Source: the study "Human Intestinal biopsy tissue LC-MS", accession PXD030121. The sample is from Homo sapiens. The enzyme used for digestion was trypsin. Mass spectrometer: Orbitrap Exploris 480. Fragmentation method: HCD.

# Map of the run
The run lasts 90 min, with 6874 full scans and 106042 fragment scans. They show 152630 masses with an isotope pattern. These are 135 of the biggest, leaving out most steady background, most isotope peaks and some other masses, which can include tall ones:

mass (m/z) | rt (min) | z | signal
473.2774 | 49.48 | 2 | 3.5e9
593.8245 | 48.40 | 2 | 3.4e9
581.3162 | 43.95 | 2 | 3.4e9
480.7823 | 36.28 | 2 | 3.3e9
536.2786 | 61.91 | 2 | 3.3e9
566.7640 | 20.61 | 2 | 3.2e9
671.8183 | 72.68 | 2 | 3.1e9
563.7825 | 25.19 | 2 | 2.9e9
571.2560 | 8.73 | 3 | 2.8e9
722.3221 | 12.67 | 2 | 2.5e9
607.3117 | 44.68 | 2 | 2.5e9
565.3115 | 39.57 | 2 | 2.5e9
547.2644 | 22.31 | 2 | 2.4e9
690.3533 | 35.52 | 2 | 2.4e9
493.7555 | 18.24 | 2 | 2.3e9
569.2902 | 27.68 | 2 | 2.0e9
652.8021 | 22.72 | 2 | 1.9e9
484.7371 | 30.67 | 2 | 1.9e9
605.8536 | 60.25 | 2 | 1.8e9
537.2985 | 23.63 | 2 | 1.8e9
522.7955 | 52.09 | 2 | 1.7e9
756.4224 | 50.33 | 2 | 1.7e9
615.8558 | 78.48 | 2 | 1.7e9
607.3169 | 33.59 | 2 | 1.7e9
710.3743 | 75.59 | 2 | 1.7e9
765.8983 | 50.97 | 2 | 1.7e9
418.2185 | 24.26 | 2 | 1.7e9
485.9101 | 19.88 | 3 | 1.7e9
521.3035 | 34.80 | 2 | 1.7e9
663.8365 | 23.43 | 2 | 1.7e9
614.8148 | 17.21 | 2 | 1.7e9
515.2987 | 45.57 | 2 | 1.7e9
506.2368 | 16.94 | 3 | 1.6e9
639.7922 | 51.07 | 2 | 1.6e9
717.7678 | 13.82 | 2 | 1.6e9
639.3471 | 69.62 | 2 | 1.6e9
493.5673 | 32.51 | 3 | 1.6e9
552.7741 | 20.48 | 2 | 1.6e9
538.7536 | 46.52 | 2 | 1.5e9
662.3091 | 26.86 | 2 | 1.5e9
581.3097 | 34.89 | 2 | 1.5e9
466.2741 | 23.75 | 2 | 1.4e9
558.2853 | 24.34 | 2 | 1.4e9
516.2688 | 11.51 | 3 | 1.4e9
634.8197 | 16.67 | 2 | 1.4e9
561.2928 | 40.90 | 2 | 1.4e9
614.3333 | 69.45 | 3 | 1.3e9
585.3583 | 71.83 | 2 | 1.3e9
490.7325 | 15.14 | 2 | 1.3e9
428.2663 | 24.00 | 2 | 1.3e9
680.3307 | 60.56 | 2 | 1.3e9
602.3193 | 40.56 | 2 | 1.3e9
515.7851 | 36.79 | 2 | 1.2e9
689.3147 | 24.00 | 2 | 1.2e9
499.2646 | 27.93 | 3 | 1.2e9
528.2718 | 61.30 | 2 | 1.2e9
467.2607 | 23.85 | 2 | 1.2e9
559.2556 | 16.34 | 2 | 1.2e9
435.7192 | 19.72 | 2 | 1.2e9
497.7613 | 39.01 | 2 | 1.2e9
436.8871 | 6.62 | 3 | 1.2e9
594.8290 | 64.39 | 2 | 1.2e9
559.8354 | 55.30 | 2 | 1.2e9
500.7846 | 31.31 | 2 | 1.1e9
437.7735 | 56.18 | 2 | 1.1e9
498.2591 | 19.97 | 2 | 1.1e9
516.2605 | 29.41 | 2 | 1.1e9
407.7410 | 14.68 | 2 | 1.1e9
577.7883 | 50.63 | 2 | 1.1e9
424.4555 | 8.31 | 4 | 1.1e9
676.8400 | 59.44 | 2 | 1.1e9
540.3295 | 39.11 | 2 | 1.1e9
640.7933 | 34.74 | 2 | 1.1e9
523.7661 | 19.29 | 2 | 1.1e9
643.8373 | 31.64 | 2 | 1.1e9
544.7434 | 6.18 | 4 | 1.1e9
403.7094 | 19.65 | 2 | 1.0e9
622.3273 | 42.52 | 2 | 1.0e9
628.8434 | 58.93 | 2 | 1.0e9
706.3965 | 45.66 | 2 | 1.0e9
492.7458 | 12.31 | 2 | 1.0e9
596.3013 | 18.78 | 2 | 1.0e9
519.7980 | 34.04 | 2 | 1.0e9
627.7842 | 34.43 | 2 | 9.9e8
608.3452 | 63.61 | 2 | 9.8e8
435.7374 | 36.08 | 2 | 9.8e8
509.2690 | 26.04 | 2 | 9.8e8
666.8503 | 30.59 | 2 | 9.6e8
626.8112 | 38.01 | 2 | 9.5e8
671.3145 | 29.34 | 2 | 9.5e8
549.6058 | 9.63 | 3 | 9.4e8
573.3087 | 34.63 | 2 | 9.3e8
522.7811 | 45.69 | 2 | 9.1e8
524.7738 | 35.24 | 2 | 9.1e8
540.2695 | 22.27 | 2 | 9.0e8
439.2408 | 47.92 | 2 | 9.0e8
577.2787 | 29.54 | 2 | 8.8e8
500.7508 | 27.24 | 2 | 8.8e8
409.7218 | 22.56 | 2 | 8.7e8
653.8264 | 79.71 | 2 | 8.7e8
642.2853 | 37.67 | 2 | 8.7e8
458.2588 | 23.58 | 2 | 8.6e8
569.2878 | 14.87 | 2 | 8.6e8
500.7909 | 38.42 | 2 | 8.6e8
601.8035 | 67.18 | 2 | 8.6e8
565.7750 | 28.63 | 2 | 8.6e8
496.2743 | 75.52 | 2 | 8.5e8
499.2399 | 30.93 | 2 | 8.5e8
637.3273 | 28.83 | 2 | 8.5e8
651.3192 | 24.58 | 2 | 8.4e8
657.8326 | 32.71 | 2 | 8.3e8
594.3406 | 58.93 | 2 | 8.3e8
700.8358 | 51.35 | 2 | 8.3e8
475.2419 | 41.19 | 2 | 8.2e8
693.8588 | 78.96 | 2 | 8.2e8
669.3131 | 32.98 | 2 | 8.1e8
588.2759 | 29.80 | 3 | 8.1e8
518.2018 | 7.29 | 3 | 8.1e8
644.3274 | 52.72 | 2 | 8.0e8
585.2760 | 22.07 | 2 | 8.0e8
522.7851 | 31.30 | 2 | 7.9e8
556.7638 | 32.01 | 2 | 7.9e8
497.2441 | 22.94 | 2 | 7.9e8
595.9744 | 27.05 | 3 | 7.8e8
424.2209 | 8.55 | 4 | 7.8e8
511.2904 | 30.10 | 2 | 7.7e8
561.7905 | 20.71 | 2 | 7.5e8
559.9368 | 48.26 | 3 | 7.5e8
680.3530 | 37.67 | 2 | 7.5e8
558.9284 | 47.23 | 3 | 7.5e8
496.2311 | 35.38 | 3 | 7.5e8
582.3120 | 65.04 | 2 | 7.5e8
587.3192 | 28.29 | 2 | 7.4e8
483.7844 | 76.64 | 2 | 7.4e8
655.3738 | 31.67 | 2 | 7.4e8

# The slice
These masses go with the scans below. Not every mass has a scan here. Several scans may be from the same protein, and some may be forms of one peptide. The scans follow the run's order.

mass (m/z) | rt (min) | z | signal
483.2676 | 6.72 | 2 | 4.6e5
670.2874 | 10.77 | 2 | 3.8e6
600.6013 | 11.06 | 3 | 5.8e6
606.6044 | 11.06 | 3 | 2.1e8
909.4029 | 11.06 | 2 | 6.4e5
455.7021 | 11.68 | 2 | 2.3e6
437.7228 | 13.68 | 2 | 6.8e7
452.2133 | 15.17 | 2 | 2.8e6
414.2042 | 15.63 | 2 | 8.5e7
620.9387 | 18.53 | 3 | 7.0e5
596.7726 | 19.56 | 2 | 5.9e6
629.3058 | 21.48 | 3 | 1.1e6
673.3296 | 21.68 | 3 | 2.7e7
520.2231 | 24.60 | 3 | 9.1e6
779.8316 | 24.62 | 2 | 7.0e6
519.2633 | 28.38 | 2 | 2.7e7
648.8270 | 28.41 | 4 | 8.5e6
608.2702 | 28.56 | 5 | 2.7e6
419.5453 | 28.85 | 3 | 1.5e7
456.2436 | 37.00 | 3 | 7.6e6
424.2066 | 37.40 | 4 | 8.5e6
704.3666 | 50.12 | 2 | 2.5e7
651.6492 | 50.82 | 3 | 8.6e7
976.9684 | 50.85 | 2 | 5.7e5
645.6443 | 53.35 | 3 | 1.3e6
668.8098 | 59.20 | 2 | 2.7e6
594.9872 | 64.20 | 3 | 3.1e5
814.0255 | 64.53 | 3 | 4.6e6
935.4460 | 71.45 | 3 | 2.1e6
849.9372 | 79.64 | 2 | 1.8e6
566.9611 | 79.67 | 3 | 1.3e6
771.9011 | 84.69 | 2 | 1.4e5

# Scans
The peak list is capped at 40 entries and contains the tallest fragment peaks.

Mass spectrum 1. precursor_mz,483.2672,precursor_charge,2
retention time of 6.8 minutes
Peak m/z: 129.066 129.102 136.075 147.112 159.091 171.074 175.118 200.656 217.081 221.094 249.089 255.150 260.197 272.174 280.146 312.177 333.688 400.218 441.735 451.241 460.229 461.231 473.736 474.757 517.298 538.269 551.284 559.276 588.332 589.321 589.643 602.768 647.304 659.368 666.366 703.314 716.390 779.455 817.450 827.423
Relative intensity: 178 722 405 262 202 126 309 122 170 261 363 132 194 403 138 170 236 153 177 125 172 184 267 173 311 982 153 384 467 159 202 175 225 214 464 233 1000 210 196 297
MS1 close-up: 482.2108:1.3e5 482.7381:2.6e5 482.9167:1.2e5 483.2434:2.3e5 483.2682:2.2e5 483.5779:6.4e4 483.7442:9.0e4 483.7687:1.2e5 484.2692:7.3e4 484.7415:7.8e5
Peptide call: WLKPEHR
Probability: 95%
Other possibilities: -
Explained peaks:
  159.09 imm W
  175.12 y1
  272.17 a2
  312.18 y2
  333.69 y5++
  474.76 parent-NH3++
  538.27 y4
  666.37 y5
  779.46 y6

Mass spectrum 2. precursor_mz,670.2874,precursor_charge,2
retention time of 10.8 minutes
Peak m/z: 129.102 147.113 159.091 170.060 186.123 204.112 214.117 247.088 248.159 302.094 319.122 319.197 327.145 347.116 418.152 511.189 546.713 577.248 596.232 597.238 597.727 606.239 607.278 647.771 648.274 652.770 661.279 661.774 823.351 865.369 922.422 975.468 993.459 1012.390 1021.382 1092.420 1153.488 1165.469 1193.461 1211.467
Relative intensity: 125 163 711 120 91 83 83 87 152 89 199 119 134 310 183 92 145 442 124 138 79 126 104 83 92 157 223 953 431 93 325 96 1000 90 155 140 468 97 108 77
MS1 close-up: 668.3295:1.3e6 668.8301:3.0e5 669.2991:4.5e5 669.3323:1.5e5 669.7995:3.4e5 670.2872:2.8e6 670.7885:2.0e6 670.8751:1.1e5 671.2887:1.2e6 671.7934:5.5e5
Peptide call: WC[Carbamidomethyl]AVSEHEATK with a sodium ion in place of a proton (+21.982 Da) (unlocalised)
Probability: 90%
Other possibilities: -
Explained peaks:
  129.10 y1-H2O
  147.11 y1
  159.09 imm W
  248.16 y2
  319.12 a2
  319.20 y3
  347.12 b2
  418.15 b3
  511.19 b8++
  546.71 b9++
  577.25 y10++
  597.24 b10++
  661.28 parent-H2O++
  661.77 parent-NH3++
  823.35 y7
  922.42 y8
  993.46 y9
  1021.38 b8
  1092.42 b9
  1153.49 y10
  1165.47 a10
  1193.46 b10

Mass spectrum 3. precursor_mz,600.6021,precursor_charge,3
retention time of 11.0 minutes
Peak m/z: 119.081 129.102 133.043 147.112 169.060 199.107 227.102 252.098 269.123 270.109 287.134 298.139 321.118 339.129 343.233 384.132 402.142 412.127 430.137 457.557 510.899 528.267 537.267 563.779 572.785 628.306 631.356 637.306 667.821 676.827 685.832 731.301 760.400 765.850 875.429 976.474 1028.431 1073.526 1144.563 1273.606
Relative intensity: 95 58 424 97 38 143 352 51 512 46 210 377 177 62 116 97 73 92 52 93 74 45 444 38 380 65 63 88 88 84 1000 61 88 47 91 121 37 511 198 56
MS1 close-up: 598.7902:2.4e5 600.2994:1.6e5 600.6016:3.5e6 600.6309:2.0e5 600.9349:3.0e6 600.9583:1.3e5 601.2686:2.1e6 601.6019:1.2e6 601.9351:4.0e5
Peptide call: [Glu->pyro-Glu]-EGTC[Carbamidomethyl]PEAPTDEC[Carbamidomethyl]KPVK
Probability: 70%
Other possibilities: -
Explained peaks:
  129.10 y1-H2O
  133.04 imm C(cam)
  147.11 y1
  169.06 b2
  199.11 internal PT
  227.10 internal PE
  252.10 b3-H2O
  270.11 b3
  298.14 internal PEA
  343.23 y3
  402.14 a4
  412.13 b4-H2O
  430.14 b4
  510.90 y13+++
  528.27 y9-H2O++
  537.27 y9++
  563.78 y10-H2O++
  572.79 y10++
  628.31 y11-H2O++
  631.36 y5
  637.31 y11++
  676.83 y12-H2O++
  685.83 y12++
  731.30 internal PTDEC[Carbamidomethyl]K
  760.40 y6
  765.85 y13++
  875.43 y7
  976.47 y8
  1073.53 y9
  1144.56 y10
  1273.61 y11

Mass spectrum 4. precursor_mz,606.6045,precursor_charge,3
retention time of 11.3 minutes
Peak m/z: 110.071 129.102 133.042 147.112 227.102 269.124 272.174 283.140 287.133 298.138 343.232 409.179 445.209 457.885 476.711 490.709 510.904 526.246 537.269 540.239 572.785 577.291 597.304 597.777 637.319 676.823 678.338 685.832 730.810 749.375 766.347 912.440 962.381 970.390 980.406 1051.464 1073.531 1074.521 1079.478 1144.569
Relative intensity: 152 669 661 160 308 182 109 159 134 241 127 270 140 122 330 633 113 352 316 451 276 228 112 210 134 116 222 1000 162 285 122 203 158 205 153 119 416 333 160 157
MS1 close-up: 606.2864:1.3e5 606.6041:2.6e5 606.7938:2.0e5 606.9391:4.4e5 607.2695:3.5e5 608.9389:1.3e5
Peptide call: EGTC[Carbamidomethyl]PEAPTDEC[Carbamidomethyl]KPVK
Probability: 90%
Other possibilities: -
Explained peaks:
  129.10 y1-H2O
  133.04 imm C(cam)
  147.11 y1
  298.14 internal PEA
  343.23 y3
  510.90 y13+++
  537.27 y9++
  572.79 y10++
  637.32 y11++
  676.82 y12-H2O++
  685.83 y12++
  1073.53 y9
  1144.57 y10

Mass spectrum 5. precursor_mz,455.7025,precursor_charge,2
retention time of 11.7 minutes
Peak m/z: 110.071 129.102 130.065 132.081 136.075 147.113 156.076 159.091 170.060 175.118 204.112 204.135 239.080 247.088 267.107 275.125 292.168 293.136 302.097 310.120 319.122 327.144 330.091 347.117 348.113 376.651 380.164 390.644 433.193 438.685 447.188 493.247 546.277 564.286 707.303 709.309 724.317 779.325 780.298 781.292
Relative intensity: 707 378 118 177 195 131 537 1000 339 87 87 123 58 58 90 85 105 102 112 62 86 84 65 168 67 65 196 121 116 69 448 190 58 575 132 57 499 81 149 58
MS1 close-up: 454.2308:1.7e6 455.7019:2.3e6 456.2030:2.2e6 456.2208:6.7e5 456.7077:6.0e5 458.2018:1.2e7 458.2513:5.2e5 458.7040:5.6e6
Peptide call: WC[Carbamidomethyl]ALSHH
Probability: 99%
Other possibilities: -
Explained peaks:
  110.07 imm H
  156.08 y1
  159.09 imm W
  275.13 y2-H2O
  293.14 y2
  319.12 a2
  347.12 b2
  380.16 y3
  447.19 parent-NH3++
  493.25 y4
  546.28 y5-H2O
  564.29 y5
  724.32 y6

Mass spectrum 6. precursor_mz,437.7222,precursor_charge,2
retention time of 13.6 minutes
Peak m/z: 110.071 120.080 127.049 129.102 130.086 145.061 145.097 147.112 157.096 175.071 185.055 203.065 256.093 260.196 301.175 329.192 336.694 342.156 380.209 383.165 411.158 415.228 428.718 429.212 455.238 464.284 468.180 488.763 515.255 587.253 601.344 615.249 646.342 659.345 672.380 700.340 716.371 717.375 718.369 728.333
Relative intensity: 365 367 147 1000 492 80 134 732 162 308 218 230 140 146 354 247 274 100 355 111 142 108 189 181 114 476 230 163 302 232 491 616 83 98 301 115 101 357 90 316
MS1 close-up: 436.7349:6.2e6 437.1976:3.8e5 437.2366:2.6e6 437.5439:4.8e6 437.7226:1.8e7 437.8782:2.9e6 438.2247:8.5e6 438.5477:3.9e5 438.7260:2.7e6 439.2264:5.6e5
Peptide call: DSAHGFLK
Probability: 99%
Other possibilities: -
Explained peaks:
  110.07 imm H
  120.08 imm F
  129.10 y1-H2O
  130.09 y1-NH3
  147.11 y1
  175.07 a2
  185.06 b2-H2O
  203.07 b2
  256.09 b3-H2O
  260.20 y2
  301.18 y5++
  336.69 y6++
  342.16 internal HGF
  380.21 y7++
  383.17 a4
  411.16 b4
  428.72 parent-H2O++
  429.21 parent-NH3++
  455.24 internal HGFL
  464.28 y4
  468.18 b5
  587.25 a6
  601.34 y5
  615.25 b6
  672.38 y6
  700.34 a7
  728.33 b7

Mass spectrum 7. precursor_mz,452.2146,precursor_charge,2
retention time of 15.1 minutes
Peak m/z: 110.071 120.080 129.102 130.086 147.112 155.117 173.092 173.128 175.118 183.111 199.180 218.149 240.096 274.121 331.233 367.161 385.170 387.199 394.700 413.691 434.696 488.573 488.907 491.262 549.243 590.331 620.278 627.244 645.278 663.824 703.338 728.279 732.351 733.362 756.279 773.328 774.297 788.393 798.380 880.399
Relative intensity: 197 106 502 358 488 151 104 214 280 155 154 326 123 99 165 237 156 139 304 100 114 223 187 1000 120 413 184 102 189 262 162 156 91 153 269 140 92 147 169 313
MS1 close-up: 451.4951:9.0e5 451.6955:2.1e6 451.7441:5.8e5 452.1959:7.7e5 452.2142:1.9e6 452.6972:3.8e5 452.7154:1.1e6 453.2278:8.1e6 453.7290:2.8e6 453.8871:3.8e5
Peptide call: DDT[Dehydrated]VC[Carbamidomethyl]LAK
Probability: 40%
Other possibilities: DD[Dehydrated]TVC[Carbamidomethyl]LAK, 35%; D[Dehydrated]DTVC[Carbamidomethyl]LAK, 15%
These differ only in where the modification sits.
Explained peaks (best match):
  129.10 y1-H2O
  130.09 y1-NH3
  147.11 y1
  218.15 y2
  331.23 y3
  394.70 y7++
  491.26 y4
  590.33 y5
  788.39 y7

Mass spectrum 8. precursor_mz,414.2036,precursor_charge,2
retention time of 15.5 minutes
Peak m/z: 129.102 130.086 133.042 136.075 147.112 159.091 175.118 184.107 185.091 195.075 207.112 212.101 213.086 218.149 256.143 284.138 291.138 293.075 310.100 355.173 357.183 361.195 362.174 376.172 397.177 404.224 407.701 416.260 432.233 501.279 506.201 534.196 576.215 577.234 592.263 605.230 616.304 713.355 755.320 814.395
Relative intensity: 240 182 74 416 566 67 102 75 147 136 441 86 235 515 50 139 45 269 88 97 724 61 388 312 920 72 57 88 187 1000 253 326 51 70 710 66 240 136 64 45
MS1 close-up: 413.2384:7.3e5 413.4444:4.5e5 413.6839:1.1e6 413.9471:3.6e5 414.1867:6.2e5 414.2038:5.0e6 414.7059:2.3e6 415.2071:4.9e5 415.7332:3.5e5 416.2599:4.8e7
Peptide call: NPDPWAK
Probability: 99%
Other possibilities: -
Explained peaks:
  129.10 y1-H2O
  130.09 y1-NH3
  147.11 y1
  159.09 imm W
  184.11 a2
  185.09 internal PD-CO
  195.08 b2-NH3
  212.10 b2
  213.09 internal PD
  218.15 y2
  256.14 internal PW-CO
  284.14 internal PW
  310.10 b3-NH3
  355.17 internal PWA
  357.18 y6++
  404.22 y3
  501.28 y4
  616.30 y5
  713.36 y6

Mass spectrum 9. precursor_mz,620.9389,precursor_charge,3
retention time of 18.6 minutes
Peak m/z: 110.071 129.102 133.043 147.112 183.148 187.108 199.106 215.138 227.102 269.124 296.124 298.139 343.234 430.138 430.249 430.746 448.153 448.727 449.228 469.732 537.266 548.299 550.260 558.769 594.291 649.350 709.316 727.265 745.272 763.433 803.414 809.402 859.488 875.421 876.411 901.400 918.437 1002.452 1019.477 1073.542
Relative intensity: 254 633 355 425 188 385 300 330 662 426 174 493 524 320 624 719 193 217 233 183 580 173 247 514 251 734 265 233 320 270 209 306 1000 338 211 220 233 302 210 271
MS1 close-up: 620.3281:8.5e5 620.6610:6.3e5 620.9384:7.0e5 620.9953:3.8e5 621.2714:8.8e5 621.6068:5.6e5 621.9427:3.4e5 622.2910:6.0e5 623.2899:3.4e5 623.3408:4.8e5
Against scan 4, this peptide measures about 43.00 Da heavier. The peaks in common include that scan's y1 and y3. Moved by the same mass, divided by the ion's charge: scan 4's y9++ to 558.77, y10++ to 594.29.
Peptide call: EGTC[Carbamidomethyl]PEAPTDEC[Carbamidomethyl]K[Carbamyl]PVK
Probability: 90%
Other possibilities: -
Explained peaks:
  129.10 y1-H2O
  133.04 imm C(cam)
  147.11 y1
  298.14 internal PEA
  343.23 y3
  430.14 b4-H2O
  448.15 b4
  550.26 y9-NH3++
  558.77 y9++
  594.29 y10++
  727.27 b7-H2O
  745.27 b7
  803.41 y6
  901.40 y7-NH3
  918.44 y7
  1002.45 y8-NH3
  1019.48 y8

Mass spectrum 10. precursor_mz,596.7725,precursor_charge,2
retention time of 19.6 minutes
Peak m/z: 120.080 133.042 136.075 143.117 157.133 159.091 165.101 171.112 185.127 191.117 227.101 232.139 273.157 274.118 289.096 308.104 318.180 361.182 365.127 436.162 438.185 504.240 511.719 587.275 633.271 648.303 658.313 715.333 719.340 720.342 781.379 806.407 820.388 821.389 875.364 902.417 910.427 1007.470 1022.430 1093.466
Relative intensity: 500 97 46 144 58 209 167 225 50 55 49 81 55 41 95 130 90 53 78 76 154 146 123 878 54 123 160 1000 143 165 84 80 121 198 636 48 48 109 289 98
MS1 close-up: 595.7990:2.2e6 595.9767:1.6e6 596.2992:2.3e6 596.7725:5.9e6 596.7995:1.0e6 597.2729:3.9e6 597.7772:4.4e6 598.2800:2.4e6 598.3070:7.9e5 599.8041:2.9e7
Peptide call: VAFC[Carbamidomethyl]GAPEEGR
Probability: 99%
Other possibilities: -
Explained peaks:
  120.08 imm F
  133.04 imm C(cam)
  143.12 a2
  171.11 b2
  227.10 internal PE
  232.14 y2
  289.10 internal C[Carbamidomethyl]GA
  308.10 internal FC[Carbamidomethyl]
  318.18 b3
  361.18 y3
  365.13 internal FC[Carbamidomethyl]G
  436.16 internal AFC[Carbamidomethyl]G
  438.19 y8++
  511.72 y9++
  587.28 y5
  658.31 y6
  715.33 y7
  875.36 y8
  1022.43 y9
  1093.47 y10

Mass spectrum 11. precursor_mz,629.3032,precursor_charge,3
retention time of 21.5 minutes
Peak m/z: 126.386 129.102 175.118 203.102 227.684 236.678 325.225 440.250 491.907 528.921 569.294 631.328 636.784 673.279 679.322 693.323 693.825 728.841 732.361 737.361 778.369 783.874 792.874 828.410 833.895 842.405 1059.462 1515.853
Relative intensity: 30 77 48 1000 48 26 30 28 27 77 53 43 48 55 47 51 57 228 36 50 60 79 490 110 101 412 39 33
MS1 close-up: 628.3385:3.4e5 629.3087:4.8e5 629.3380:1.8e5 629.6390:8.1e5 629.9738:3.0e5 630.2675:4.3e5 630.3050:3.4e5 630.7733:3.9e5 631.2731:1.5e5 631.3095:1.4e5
Peptide call: KPVDEYKDC[Carbamidomethyl]HLAQVPS
Probability: 99%
Other possibilities: -
Explained peaks:
  203.10 y2
  325.23 b3
  440.25 b4
  569.29 b5
  636.78 b10++
  693.32 b11++
  693.83 b11++ M+1
  728.84 b12++
  732.36 b6
  783.87 b13-H2O++
  792.87 b13++
  833.90 b14-NH3++
  842.41 b14++

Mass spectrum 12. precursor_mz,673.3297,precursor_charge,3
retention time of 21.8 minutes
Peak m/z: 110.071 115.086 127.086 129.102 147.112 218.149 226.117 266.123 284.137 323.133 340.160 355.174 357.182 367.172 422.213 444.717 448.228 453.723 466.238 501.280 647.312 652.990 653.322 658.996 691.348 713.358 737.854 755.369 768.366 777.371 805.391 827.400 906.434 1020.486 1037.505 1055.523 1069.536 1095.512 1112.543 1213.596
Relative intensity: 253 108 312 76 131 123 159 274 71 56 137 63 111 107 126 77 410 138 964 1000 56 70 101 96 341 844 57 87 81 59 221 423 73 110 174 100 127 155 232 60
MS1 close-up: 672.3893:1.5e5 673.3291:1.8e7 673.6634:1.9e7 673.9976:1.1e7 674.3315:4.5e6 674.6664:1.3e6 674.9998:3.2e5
Against scan 8, the neutral mass is about 1190.57 Da heavier. Recurring here: that scan's y1, y2, y4, y6 and y6++.
Peptide call: HQTVPQNTGGK[Carbamyl]NPDPWAK
Probability: 90%
Other possibilities: -
Explained peaks:
  110.07 imm H
  129.10 y1-H2O
  147.11 y1
  218.15 y2
  226.12 internal PQ
  266.12 b2
  284.14 internal PW
  340.16 internal PQN
  355.17 internal PWA
  357.18 y6++
  367.17 b3
  444.72 b8-H2O++
  448.23 b4-H2O
  453.72 b8++
  466.24 b4
  501.28 y4
  653.32 b12++
  691.35 b6
  713.36 y6
  768.37 y14-NH3++
  805.39 b7
  827.40 y7
  906.43 b8
  1020.49 b10
  1037.51 y9-H2O
  1055.52 y9
  1095.51 y10-NH3
  1112.54 y10
  1213.60 y11

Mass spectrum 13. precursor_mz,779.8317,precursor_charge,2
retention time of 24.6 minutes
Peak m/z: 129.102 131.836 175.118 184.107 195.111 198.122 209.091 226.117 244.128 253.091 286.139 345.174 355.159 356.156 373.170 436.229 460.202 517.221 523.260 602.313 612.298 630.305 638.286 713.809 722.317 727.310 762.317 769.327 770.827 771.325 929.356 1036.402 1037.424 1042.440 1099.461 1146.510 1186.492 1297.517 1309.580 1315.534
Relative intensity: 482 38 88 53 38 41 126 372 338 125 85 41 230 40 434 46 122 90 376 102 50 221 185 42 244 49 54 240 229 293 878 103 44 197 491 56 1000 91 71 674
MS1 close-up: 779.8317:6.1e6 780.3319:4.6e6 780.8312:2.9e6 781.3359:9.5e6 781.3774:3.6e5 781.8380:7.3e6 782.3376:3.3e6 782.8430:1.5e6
Peptide call: DKESGIC[Carbamidomethyl]MDSGGFR
Probability: 99%
Other possibilities: -
Explained peaks:
  175.12 y1
  226.12 b2-H2O
  244.13 b2
  345.17 a3
  355.16 b3-H2O
  373.17 b3
  436.23 y4
  460.20 b4
  517.22 b5
  523.26 y5
  602.31 a6
  612.30 b6-H2O
  630.31 b6
  638.29 y6
  713.81 y13-NH3++
  722.32 y13++
  769.33 y7
  770.83 parent-H2O++
  771.33 parent-NH3++
  929.36 y8
  1036.40 b9
  1042.44 y9
  1099.46 y10
  1186.49 y11
  1297.52 y12-H2O
  1315.53 y12

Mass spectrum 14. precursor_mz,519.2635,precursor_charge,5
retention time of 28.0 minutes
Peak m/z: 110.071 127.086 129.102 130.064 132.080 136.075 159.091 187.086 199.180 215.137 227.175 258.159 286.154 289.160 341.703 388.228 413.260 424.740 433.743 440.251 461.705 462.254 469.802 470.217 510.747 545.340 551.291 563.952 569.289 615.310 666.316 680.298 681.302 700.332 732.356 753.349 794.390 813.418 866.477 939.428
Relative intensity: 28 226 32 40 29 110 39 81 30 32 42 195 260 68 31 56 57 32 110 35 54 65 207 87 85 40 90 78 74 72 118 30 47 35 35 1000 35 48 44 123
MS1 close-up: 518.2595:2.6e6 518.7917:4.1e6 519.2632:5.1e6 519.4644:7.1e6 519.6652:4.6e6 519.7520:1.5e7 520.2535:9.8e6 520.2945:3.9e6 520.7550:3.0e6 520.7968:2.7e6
Peptide call: KPVDEYK[Carbamyl]DC[Carbamidomethyl]HLAQVPSHTVVAR
Probability: 35%
Other possibilities: -
Explained peaks:
  110.07 imm H
  136.08 imm Y
  341.70 y6++
  424.74 y8-H2O++
  433.74 y8++
  440.25 b4
  545.34 y5
  563.95 y15+++
  569.29 b5
  732.36 b6
  866.48 y8

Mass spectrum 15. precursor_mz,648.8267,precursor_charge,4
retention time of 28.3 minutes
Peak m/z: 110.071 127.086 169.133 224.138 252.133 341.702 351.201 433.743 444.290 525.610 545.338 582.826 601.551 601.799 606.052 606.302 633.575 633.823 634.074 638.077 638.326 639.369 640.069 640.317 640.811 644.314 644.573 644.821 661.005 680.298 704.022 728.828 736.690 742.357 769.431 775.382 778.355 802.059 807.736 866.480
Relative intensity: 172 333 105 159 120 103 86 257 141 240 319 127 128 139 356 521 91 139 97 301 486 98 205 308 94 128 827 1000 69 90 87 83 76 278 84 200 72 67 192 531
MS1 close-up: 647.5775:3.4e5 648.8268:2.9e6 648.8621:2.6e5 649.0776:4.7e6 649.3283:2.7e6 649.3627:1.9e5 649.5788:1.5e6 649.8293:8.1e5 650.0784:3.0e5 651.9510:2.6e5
Peptide call: K[Carbamyl]PVDEYKDC[Carbamidomethyl]HLAQVPSHTVVAR
Probability: 75%
Other possibilities: KPVDEYK[Carbamyl]DC[Carbamidomethyl]HLAQVPSHTVVAR, 10%; [Carbamyl]-KPVDEYKDC[Carbamidomethyl]HLAQVPSHTVVAR, 5%
These differ only in where the modification sits.
Explained peaks (best match):
  110.07 imm H
  252.13 b2-NH3
  341.70 y6++
  351.20 b3-NH3
  433.74 y8++
  444.29 y4
  525.61 y14+++
  545.34 y5
  582.83 y11++
  606.05 y21++++
  606.30 y21++++ M+1
  639.37 y12++
  644.57 parent-NH3++++
  644.82 parent-NH3++++ M+1
  661.01 y17+++
  704.02 y18+++
  742.36 y19+++
  769.43 y7
  775.38 y20+++
  807.74 y21+++
  866.48 y8

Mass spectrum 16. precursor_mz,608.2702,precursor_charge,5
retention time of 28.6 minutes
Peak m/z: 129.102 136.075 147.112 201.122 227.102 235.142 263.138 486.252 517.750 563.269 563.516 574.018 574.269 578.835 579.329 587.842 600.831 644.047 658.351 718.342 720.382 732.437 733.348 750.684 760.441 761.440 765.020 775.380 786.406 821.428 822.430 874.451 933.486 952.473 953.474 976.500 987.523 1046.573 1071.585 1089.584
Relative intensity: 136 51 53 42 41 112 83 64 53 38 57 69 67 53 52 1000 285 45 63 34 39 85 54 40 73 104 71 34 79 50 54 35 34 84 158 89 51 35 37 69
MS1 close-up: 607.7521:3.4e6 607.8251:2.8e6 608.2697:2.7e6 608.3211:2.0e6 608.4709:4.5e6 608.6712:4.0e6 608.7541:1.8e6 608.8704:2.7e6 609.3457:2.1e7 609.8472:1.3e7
Peptide call: unidentified

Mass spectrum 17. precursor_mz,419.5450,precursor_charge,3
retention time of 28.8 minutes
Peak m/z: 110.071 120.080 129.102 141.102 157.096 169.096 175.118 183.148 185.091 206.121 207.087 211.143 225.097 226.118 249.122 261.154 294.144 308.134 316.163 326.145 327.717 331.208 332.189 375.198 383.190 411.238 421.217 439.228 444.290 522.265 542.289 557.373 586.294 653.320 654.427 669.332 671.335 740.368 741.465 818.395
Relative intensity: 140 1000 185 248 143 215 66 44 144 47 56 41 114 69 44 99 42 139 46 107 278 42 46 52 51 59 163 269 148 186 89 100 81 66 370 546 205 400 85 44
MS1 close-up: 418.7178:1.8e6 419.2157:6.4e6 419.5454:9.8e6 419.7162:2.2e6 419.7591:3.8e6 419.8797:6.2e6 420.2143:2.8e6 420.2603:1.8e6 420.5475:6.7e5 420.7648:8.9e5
Peptide call: no confident match

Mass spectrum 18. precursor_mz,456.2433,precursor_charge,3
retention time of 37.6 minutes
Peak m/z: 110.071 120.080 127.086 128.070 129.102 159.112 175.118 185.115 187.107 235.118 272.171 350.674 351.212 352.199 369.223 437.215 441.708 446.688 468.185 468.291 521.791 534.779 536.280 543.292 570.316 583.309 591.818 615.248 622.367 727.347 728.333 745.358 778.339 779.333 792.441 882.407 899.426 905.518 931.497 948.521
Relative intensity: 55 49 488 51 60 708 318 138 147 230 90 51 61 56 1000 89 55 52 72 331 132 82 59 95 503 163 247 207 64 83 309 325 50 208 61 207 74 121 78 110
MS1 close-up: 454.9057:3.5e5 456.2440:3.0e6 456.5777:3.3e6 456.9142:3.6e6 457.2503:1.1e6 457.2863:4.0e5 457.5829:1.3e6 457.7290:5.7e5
Compared with scan 6, the neutral mass is about 492.28 Da heavier. Recurring here: that scan's b5, b6 and b7.
Peptide call: DSAHGFLK[Carbamyl]VPPR
Probability: 90%
Other possibilities: -
Explained peaks:
  110.07 imm H
  120.08 imm F
  175.12 y1
  185.12 y3++
  272.17 y2
  351.21 y3-H2O
  352.20 y3-NH3
  369.22 y3
  441.71 b8-NH3++
  468.19 b5
  468.29 y4
  615.25 b6
  622.37 y5-NH3
  728.33 b7
  882.41 b8-NH3
  899.43 b8

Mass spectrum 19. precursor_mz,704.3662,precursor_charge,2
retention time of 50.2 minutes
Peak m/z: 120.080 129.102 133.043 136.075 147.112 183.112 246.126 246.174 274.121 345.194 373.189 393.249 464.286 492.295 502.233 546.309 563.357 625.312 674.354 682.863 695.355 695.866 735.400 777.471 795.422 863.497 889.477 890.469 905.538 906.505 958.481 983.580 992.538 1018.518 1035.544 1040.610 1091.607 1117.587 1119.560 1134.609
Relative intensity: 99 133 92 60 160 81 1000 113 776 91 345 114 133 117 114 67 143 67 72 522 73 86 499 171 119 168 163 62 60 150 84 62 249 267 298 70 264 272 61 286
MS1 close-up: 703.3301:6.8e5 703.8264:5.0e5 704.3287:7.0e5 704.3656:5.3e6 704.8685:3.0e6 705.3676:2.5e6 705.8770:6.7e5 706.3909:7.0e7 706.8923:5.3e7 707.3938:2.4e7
Peptide call: C[Carbamidomethyl]LVEK[Carbamyl]GDVAFVK
Probability: 90%
Other possibilities: -
Explained peaks:
  120.08 imm F
  129.10 y1-H2O
  133.04 a1
  147.11 y1
  246.13 a2
  274.12 b2
  345.19 a3
  373.19 b3
  393.25 y3
  464.29 y4
  502.23 b4
  563.36 y5
  695.36 parent-H2O++
  735.40 y7
  889.48 y8-NH3
  906.51 y8
  1018.52 y9-NH3
  1035.54 y9
  1117.59 y10-NH3
  1134.61 y10

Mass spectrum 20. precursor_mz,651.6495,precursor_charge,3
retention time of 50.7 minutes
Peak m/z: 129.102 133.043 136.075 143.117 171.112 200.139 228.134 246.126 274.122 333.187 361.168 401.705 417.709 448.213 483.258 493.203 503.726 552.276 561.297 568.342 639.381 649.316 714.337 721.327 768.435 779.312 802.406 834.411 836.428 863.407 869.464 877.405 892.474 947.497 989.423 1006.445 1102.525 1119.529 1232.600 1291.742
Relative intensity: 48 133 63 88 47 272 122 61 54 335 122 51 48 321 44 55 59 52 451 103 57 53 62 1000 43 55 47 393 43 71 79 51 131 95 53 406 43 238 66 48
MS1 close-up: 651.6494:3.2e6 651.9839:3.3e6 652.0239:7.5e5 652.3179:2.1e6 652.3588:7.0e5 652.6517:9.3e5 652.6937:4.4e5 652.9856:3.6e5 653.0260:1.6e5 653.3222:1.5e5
Peptide call: NLNEKDYELLC[Carbamidomethyl]LDGTR
Probability: 99%
Other possibilities: -
Explained peaks:
  133.04 imm C(cam)
  136.08 imm Y
  200.14 a2
  228.13 b2
  246.13 internal LC[Carbamidomethyl]-CO
  274.12 internal LC[Carbamidomethyl]
  333.19 y3
  361.17 y6++
  417.71 y7++
  448.21 y4
  503.73 b8++
  561.30 y5
  714.34 b6
  721.33 y6
  834.41 y7
  863.41 y14++
  877.41 b7
  947.50 y8
  989.42 b8-NH3
  1006.45 b8
  1119.53 b9

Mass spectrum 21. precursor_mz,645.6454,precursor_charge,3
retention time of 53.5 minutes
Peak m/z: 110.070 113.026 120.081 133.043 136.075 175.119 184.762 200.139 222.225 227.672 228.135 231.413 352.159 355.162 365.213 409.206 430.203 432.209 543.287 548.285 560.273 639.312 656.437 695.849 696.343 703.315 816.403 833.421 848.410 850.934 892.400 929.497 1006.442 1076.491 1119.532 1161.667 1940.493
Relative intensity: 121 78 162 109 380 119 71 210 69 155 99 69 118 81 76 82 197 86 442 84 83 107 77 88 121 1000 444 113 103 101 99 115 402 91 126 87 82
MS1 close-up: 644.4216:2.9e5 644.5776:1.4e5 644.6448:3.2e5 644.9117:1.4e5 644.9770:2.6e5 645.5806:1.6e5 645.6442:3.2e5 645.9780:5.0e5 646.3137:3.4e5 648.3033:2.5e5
Peptide call: NLNEKDYELLC[Carbamidomethyl]LDGT[Dehydrated]R
Probability: 25%
Other possibilities: NLNEKDYELLC[Carbamidomethyl]LD[Dehydrated]GTR, 15%
These differ only in where the modification sits.
Explained peaks (best match):
  133.04 imm C(cam)
  136.08 imm Y
  175.12 y1
  200.14 a2
  228.14 b2
  352.16 y6++
  430.20 y4
  543.29 y5
  560.27 b9++
  696.34 b6-H2O
  703.32 y6
  816.40 y7
  929.50 y8
  1006.44 b8
  1119.53 b9

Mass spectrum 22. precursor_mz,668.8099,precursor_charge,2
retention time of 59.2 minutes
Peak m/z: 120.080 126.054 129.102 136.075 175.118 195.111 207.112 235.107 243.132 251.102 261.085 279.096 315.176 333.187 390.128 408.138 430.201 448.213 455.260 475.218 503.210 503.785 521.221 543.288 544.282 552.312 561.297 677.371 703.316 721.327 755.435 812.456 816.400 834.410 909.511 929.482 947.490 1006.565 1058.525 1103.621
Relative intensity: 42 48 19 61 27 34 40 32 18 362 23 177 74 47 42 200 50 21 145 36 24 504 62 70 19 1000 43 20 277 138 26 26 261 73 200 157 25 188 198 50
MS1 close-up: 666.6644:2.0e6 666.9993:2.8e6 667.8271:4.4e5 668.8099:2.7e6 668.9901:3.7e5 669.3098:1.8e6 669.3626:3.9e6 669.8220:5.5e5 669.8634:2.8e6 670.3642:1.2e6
Peptide call: unknown

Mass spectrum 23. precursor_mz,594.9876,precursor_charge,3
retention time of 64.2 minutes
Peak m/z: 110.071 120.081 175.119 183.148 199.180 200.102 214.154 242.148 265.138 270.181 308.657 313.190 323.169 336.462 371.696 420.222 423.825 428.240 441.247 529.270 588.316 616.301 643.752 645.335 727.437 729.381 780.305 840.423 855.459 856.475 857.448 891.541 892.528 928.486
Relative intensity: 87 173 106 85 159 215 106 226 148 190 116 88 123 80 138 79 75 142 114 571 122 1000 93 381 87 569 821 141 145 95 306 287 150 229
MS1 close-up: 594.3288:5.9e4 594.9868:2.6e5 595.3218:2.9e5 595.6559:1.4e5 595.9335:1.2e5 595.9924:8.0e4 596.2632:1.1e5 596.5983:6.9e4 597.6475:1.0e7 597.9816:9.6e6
Peptide call: IQAQFGPLAQLSPQER
Probability: 99%
Other possibilities: -
Explained peaks:
  120.08 imm F
  175.12 y1
  200.10 internal QA
  214.15 a2
  242.15 b2
  265.14 y4++
  308.66 y5++
  313.19 b3
  420.22 y7-H2O++
  441.25 b4
  529.27 y4
  588.32 b5
  616.30 y5
  645.34 b6
  729.38 y6
  840.42 y7-NH3
  855.46 b8
  857.45 y7
  928.49 y8

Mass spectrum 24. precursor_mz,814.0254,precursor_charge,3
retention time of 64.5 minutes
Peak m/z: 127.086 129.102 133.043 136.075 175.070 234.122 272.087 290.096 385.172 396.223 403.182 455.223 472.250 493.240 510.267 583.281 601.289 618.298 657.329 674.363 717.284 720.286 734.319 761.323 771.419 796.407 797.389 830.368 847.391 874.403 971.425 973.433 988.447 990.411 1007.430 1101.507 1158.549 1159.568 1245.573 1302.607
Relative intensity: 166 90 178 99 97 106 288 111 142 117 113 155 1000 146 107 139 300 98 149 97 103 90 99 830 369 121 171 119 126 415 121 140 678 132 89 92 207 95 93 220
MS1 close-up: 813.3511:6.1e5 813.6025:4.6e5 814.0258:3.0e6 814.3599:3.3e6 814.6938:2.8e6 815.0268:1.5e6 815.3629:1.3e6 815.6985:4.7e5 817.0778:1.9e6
Peptide call: DSSLC[Carbamidomethyl]K[Carbamyl]LC[Carbamidomethyl]MGSGLNLC[Carbamidomethyl]EPNNK
Probability: 90%
Other possibilities: -
Explained peaks:
  129.10 y1-H2O
  133.04 imm C(cam)
  175.07 a2
  272.09 b3-H2O
  290.10 b3
  385.17 b4-H2O
  403.18 b4
  455.22 y4-NH3
  472.25 y4
  583.28 y5-H2O
  601.29 y5
  717.28 b6-NH3
  734.32 b6
  761.32 y6
  830.37 b7-NH3
  847.39 b7
  874.40 y7
  971.43 y8-NH3
  988.45 y8
  990.41 b8-NH3
  1007.43 b8
  1158.55 y10
  1245.57 y11
  1302.61 y12

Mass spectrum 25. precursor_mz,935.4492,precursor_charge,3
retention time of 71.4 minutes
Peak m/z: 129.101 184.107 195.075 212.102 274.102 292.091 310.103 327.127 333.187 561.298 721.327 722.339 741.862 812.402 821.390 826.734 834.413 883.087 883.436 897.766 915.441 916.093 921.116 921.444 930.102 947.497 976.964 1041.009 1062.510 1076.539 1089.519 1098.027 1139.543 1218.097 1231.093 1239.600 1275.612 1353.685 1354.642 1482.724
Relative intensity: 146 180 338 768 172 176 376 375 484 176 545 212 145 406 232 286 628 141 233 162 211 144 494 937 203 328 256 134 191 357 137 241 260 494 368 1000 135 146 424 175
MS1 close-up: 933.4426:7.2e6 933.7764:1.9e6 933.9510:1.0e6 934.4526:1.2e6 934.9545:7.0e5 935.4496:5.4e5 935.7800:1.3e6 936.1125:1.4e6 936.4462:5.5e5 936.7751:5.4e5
Against scan 20, this peptide measures about 851.40 Da heavier. Recurring here: scan 20's y3, y5, y6, y7 and y8.
Peptide call: NPDPWAK[Carbamyl]NLNEKDYELLC[Carbamidomethyl]LDGTR
Probability: 90%
Other possibilities: -
Explained peaks:
  184.11 a2
  195.08 b2-NH3
  212.10 b2
  274.10 internal DGT
  310.10 b3-NH3
  327.13 b3
  333.19 y3
  561.30 y5
  721.33 y6
  741.86 y12++
  826.73 y20+++
  834.41 y7
  947.50 y8
  976.96 y16++
  1062.51 y17++
  1076.54 y9
  1089.52 y18-NH3++
  1098.03 y18++
  1231.09 y20-NH3++
  1239.60 y10
  1354.64 y11
  1482.72 y12

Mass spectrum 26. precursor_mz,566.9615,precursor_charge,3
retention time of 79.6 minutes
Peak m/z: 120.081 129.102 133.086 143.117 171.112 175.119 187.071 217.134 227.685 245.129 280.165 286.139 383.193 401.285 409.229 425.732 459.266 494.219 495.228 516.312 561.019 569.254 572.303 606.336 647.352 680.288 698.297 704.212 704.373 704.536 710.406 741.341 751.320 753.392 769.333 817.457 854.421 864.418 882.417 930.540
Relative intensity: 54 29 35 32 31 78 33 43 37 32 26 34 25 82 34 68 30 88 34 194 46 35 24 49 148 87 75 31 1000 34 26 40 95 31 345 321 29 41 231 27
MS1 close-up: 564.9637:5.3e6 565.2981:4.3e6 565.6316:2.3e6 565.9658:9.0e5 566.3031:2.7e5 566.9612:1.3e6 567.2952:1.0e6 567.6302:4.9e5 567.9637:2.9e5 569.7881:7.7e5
Peptide call: EPVGEGEALLGMDLLR
Probability: 99%
Other possibilities: -
Explained peaks:
  143.12 internal LG-CO
  171.11 internal LG
  175.12 y1
  187.07 internal GE
  286.14 internal VGE
  383.19 b4
  401.29 y3
  409.23 y7++
  494.22 b5-H2O
  516.31 y4
  569.25 b6
  647.35 y5
  680.29 b7-H2O
  698.30 b7
  704.37 y6
  741.34 a8
  751.32 b8-H2O
  769.33 b8
  817.46 y7
  854.42 a9
  882.42 b9
  930.54 y8

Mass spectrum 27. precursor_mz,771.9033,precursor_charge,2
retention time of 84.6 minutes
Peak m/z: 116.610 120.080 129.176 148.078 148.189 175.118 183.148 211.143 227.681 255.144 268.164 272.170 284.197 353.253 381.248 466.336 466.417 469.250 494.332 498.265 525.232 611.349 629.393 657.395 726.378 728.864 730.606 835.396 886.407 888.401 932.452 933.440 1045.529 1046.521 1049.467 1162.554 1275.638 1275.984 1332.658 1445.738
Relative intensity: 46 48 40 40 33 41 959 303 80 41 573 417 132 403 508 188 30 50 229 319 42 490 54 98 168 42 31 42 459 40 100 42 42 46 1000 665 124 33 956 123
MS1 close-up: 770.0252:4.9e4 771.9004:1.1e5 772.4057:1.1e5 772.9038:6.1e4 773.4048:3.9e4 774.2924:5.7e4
Peptide call: PIGLLYC[Carbamidomethyl]DLPEPR
Probability: 99%
Other possibilities: -
Explained peaks:
  175.12 y1
  183.15 a2
  211.14 b2
  255.14 y2-NH3
  268.16 b3
  272.17 y2
  284.20 internal IGL
  353.25 a4
  381.25 b4
  466.34 a5
  494.33 b5
  498.27 y4
  525.23 y8++
  611.35 y5
  657.40 b6
  726.38 y6
  886.41 y7
  932.45 b8
  1045.53 b9
  1049.47 y8
  1162.55 y9
  1275.64 y10
  1332.66 y11
  1445.74 y12

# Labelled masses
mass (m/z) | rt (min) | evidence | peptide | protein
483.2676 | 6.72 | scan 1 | WLKPEHR | ALDH16A1
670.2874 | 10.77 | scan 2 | WC[Carbamidomethyl]AVSEHEATK plus a sodium ion in place of a proton (+21.982 Da), site not determined | TF
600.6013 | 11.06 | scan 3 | [Glu->pyro-Glu]-EGTC[Carbamidomethyl]PEAPTDEC[Carbamidomethyl]KPVK (uncertain) | TF, if the peptide is right
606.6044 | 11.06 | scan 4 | EGTC[Carbamidomethyl]PEAPTDEC[Carbamidomethyl]KPVK | TF
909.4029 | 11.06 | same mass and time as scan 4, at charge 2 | EGTC[Carbamidomethyl]PEAPTDEC[Carbamidomethyl]KPVK | TF
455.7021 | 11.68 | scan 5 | WC[Carbamidomethyl]ALSHH | TF
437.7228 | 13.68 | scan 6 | DSAHGFLK | TF
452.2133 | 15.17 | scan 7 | DDT[Dehydrated]VC[Carbamidomethyl]LAK (site uncertain) | TF
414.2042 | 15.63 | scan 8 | NPDPWAK | TF
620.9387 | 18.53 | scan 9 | EGTC[Carbamidomethyl]PEAPTDEC[Carbamidomethyl]K[Carbamyl]PVK | TF
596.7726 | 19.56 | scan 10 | VAFC[Carbamidomethyl]GAPEEGR | ALDH16A1
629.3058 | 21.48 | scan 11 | KPVDEYKDC[Carbamidomethyl]HLAQVPS | TF
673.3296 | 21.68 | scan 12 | HQTVPQNTGGK[Carbamyl]NPDPWAK | TF
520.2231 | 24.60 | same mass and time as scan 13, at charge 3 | DKESGIC[Carbamidomethyl]MDSGGFR | SCRN2
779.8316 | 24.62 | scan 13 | DKESGIC[Carbamidomethyl]MDSGGFR | SCRN2
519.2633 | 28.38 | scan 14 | KPVDEYK[Carbamyl]DC[Carbamidomethyl]HLAQVPSHTVVAR (only a guess) | TF, if the peptide is right
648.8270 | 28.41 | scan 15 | K[Carbamyl]PVDEYKDC[Carbamidomethyl]HLAQVPSHTVVAR (site uncertain) | TF
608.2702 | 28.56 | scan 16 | unlabelled | -
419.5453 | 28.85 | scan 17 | unlabelled | -
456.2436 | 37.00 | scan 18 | DSAHGFLK[Carbamyl]VPPR | TF
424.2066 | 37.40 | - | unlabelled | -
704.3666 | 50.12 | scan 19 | C[Carbamidomethyl]LVEK[Carbamyl]GDVAFVK | TF
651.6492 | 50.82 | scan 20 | NLNEKDYELLC[Carbamidomethyl]LDGTR | TF
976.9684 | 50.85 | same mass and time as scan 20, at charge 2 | NLNEKDYELLC[Carbamidomethyl]LDGTR | TF
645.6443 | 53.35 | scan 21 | NLNEKDYELLC[Carbamidomethyl]LDGT[Dehydrated]R (only a guess) | TF, if the peptide is right
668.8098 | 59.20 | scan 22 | unlabelled | -
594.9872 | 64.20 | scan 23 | IQAQFGPLAQLSPQER | STAT5B
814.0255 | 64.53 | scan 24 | DSSLC[Carbamidomethyl]K[Carbamyl]LC[Carbamidomethyl]MGSGLNLC[Carbamidomethyl]EPNNK | TF
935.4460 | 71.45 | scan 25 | NPDPWAK[Carbamyl]NLNEKDYELLC[Carbamidomethyl]LDGTR | TF
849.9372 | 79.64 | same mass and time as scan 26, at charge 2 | EPVGEGEALLGMDLLR | SCRN2
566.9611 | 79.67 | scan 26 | EPVGEGEALLGMDLLR | SCRN2
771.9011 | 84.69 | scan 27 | PIGLLYC[Carbamidomethyl]DLPEPR | TF

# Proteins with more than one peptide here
- Scans 1 and 10: 2 peptides of Aldehyde dehydrogenase family 16 member A1 (ALDH16A1, Q8IZ83). These scans cover residues 48-54 and 246-256 of its 802 residues.
- Scans 2, 4, 5, 6, 7, 8, 9, 11, 12, 15, 18, 19, 20, 24, 25 and 27: 15 peptides of Serotransferrin (TF, P02787). These scans cover residues 27-37, 150-162, 252-273, 316-327, 347-369, 510-530, 542-587 and 652-659 of its 698 residues. Scans 3, 14 and 21 may belong here too.
- Scans 13 and 26: 2 peptides of Secernin-2 (SCRN2, Q96FV2). These scans cover residues 104-119 and 271-284 of its 425 residues.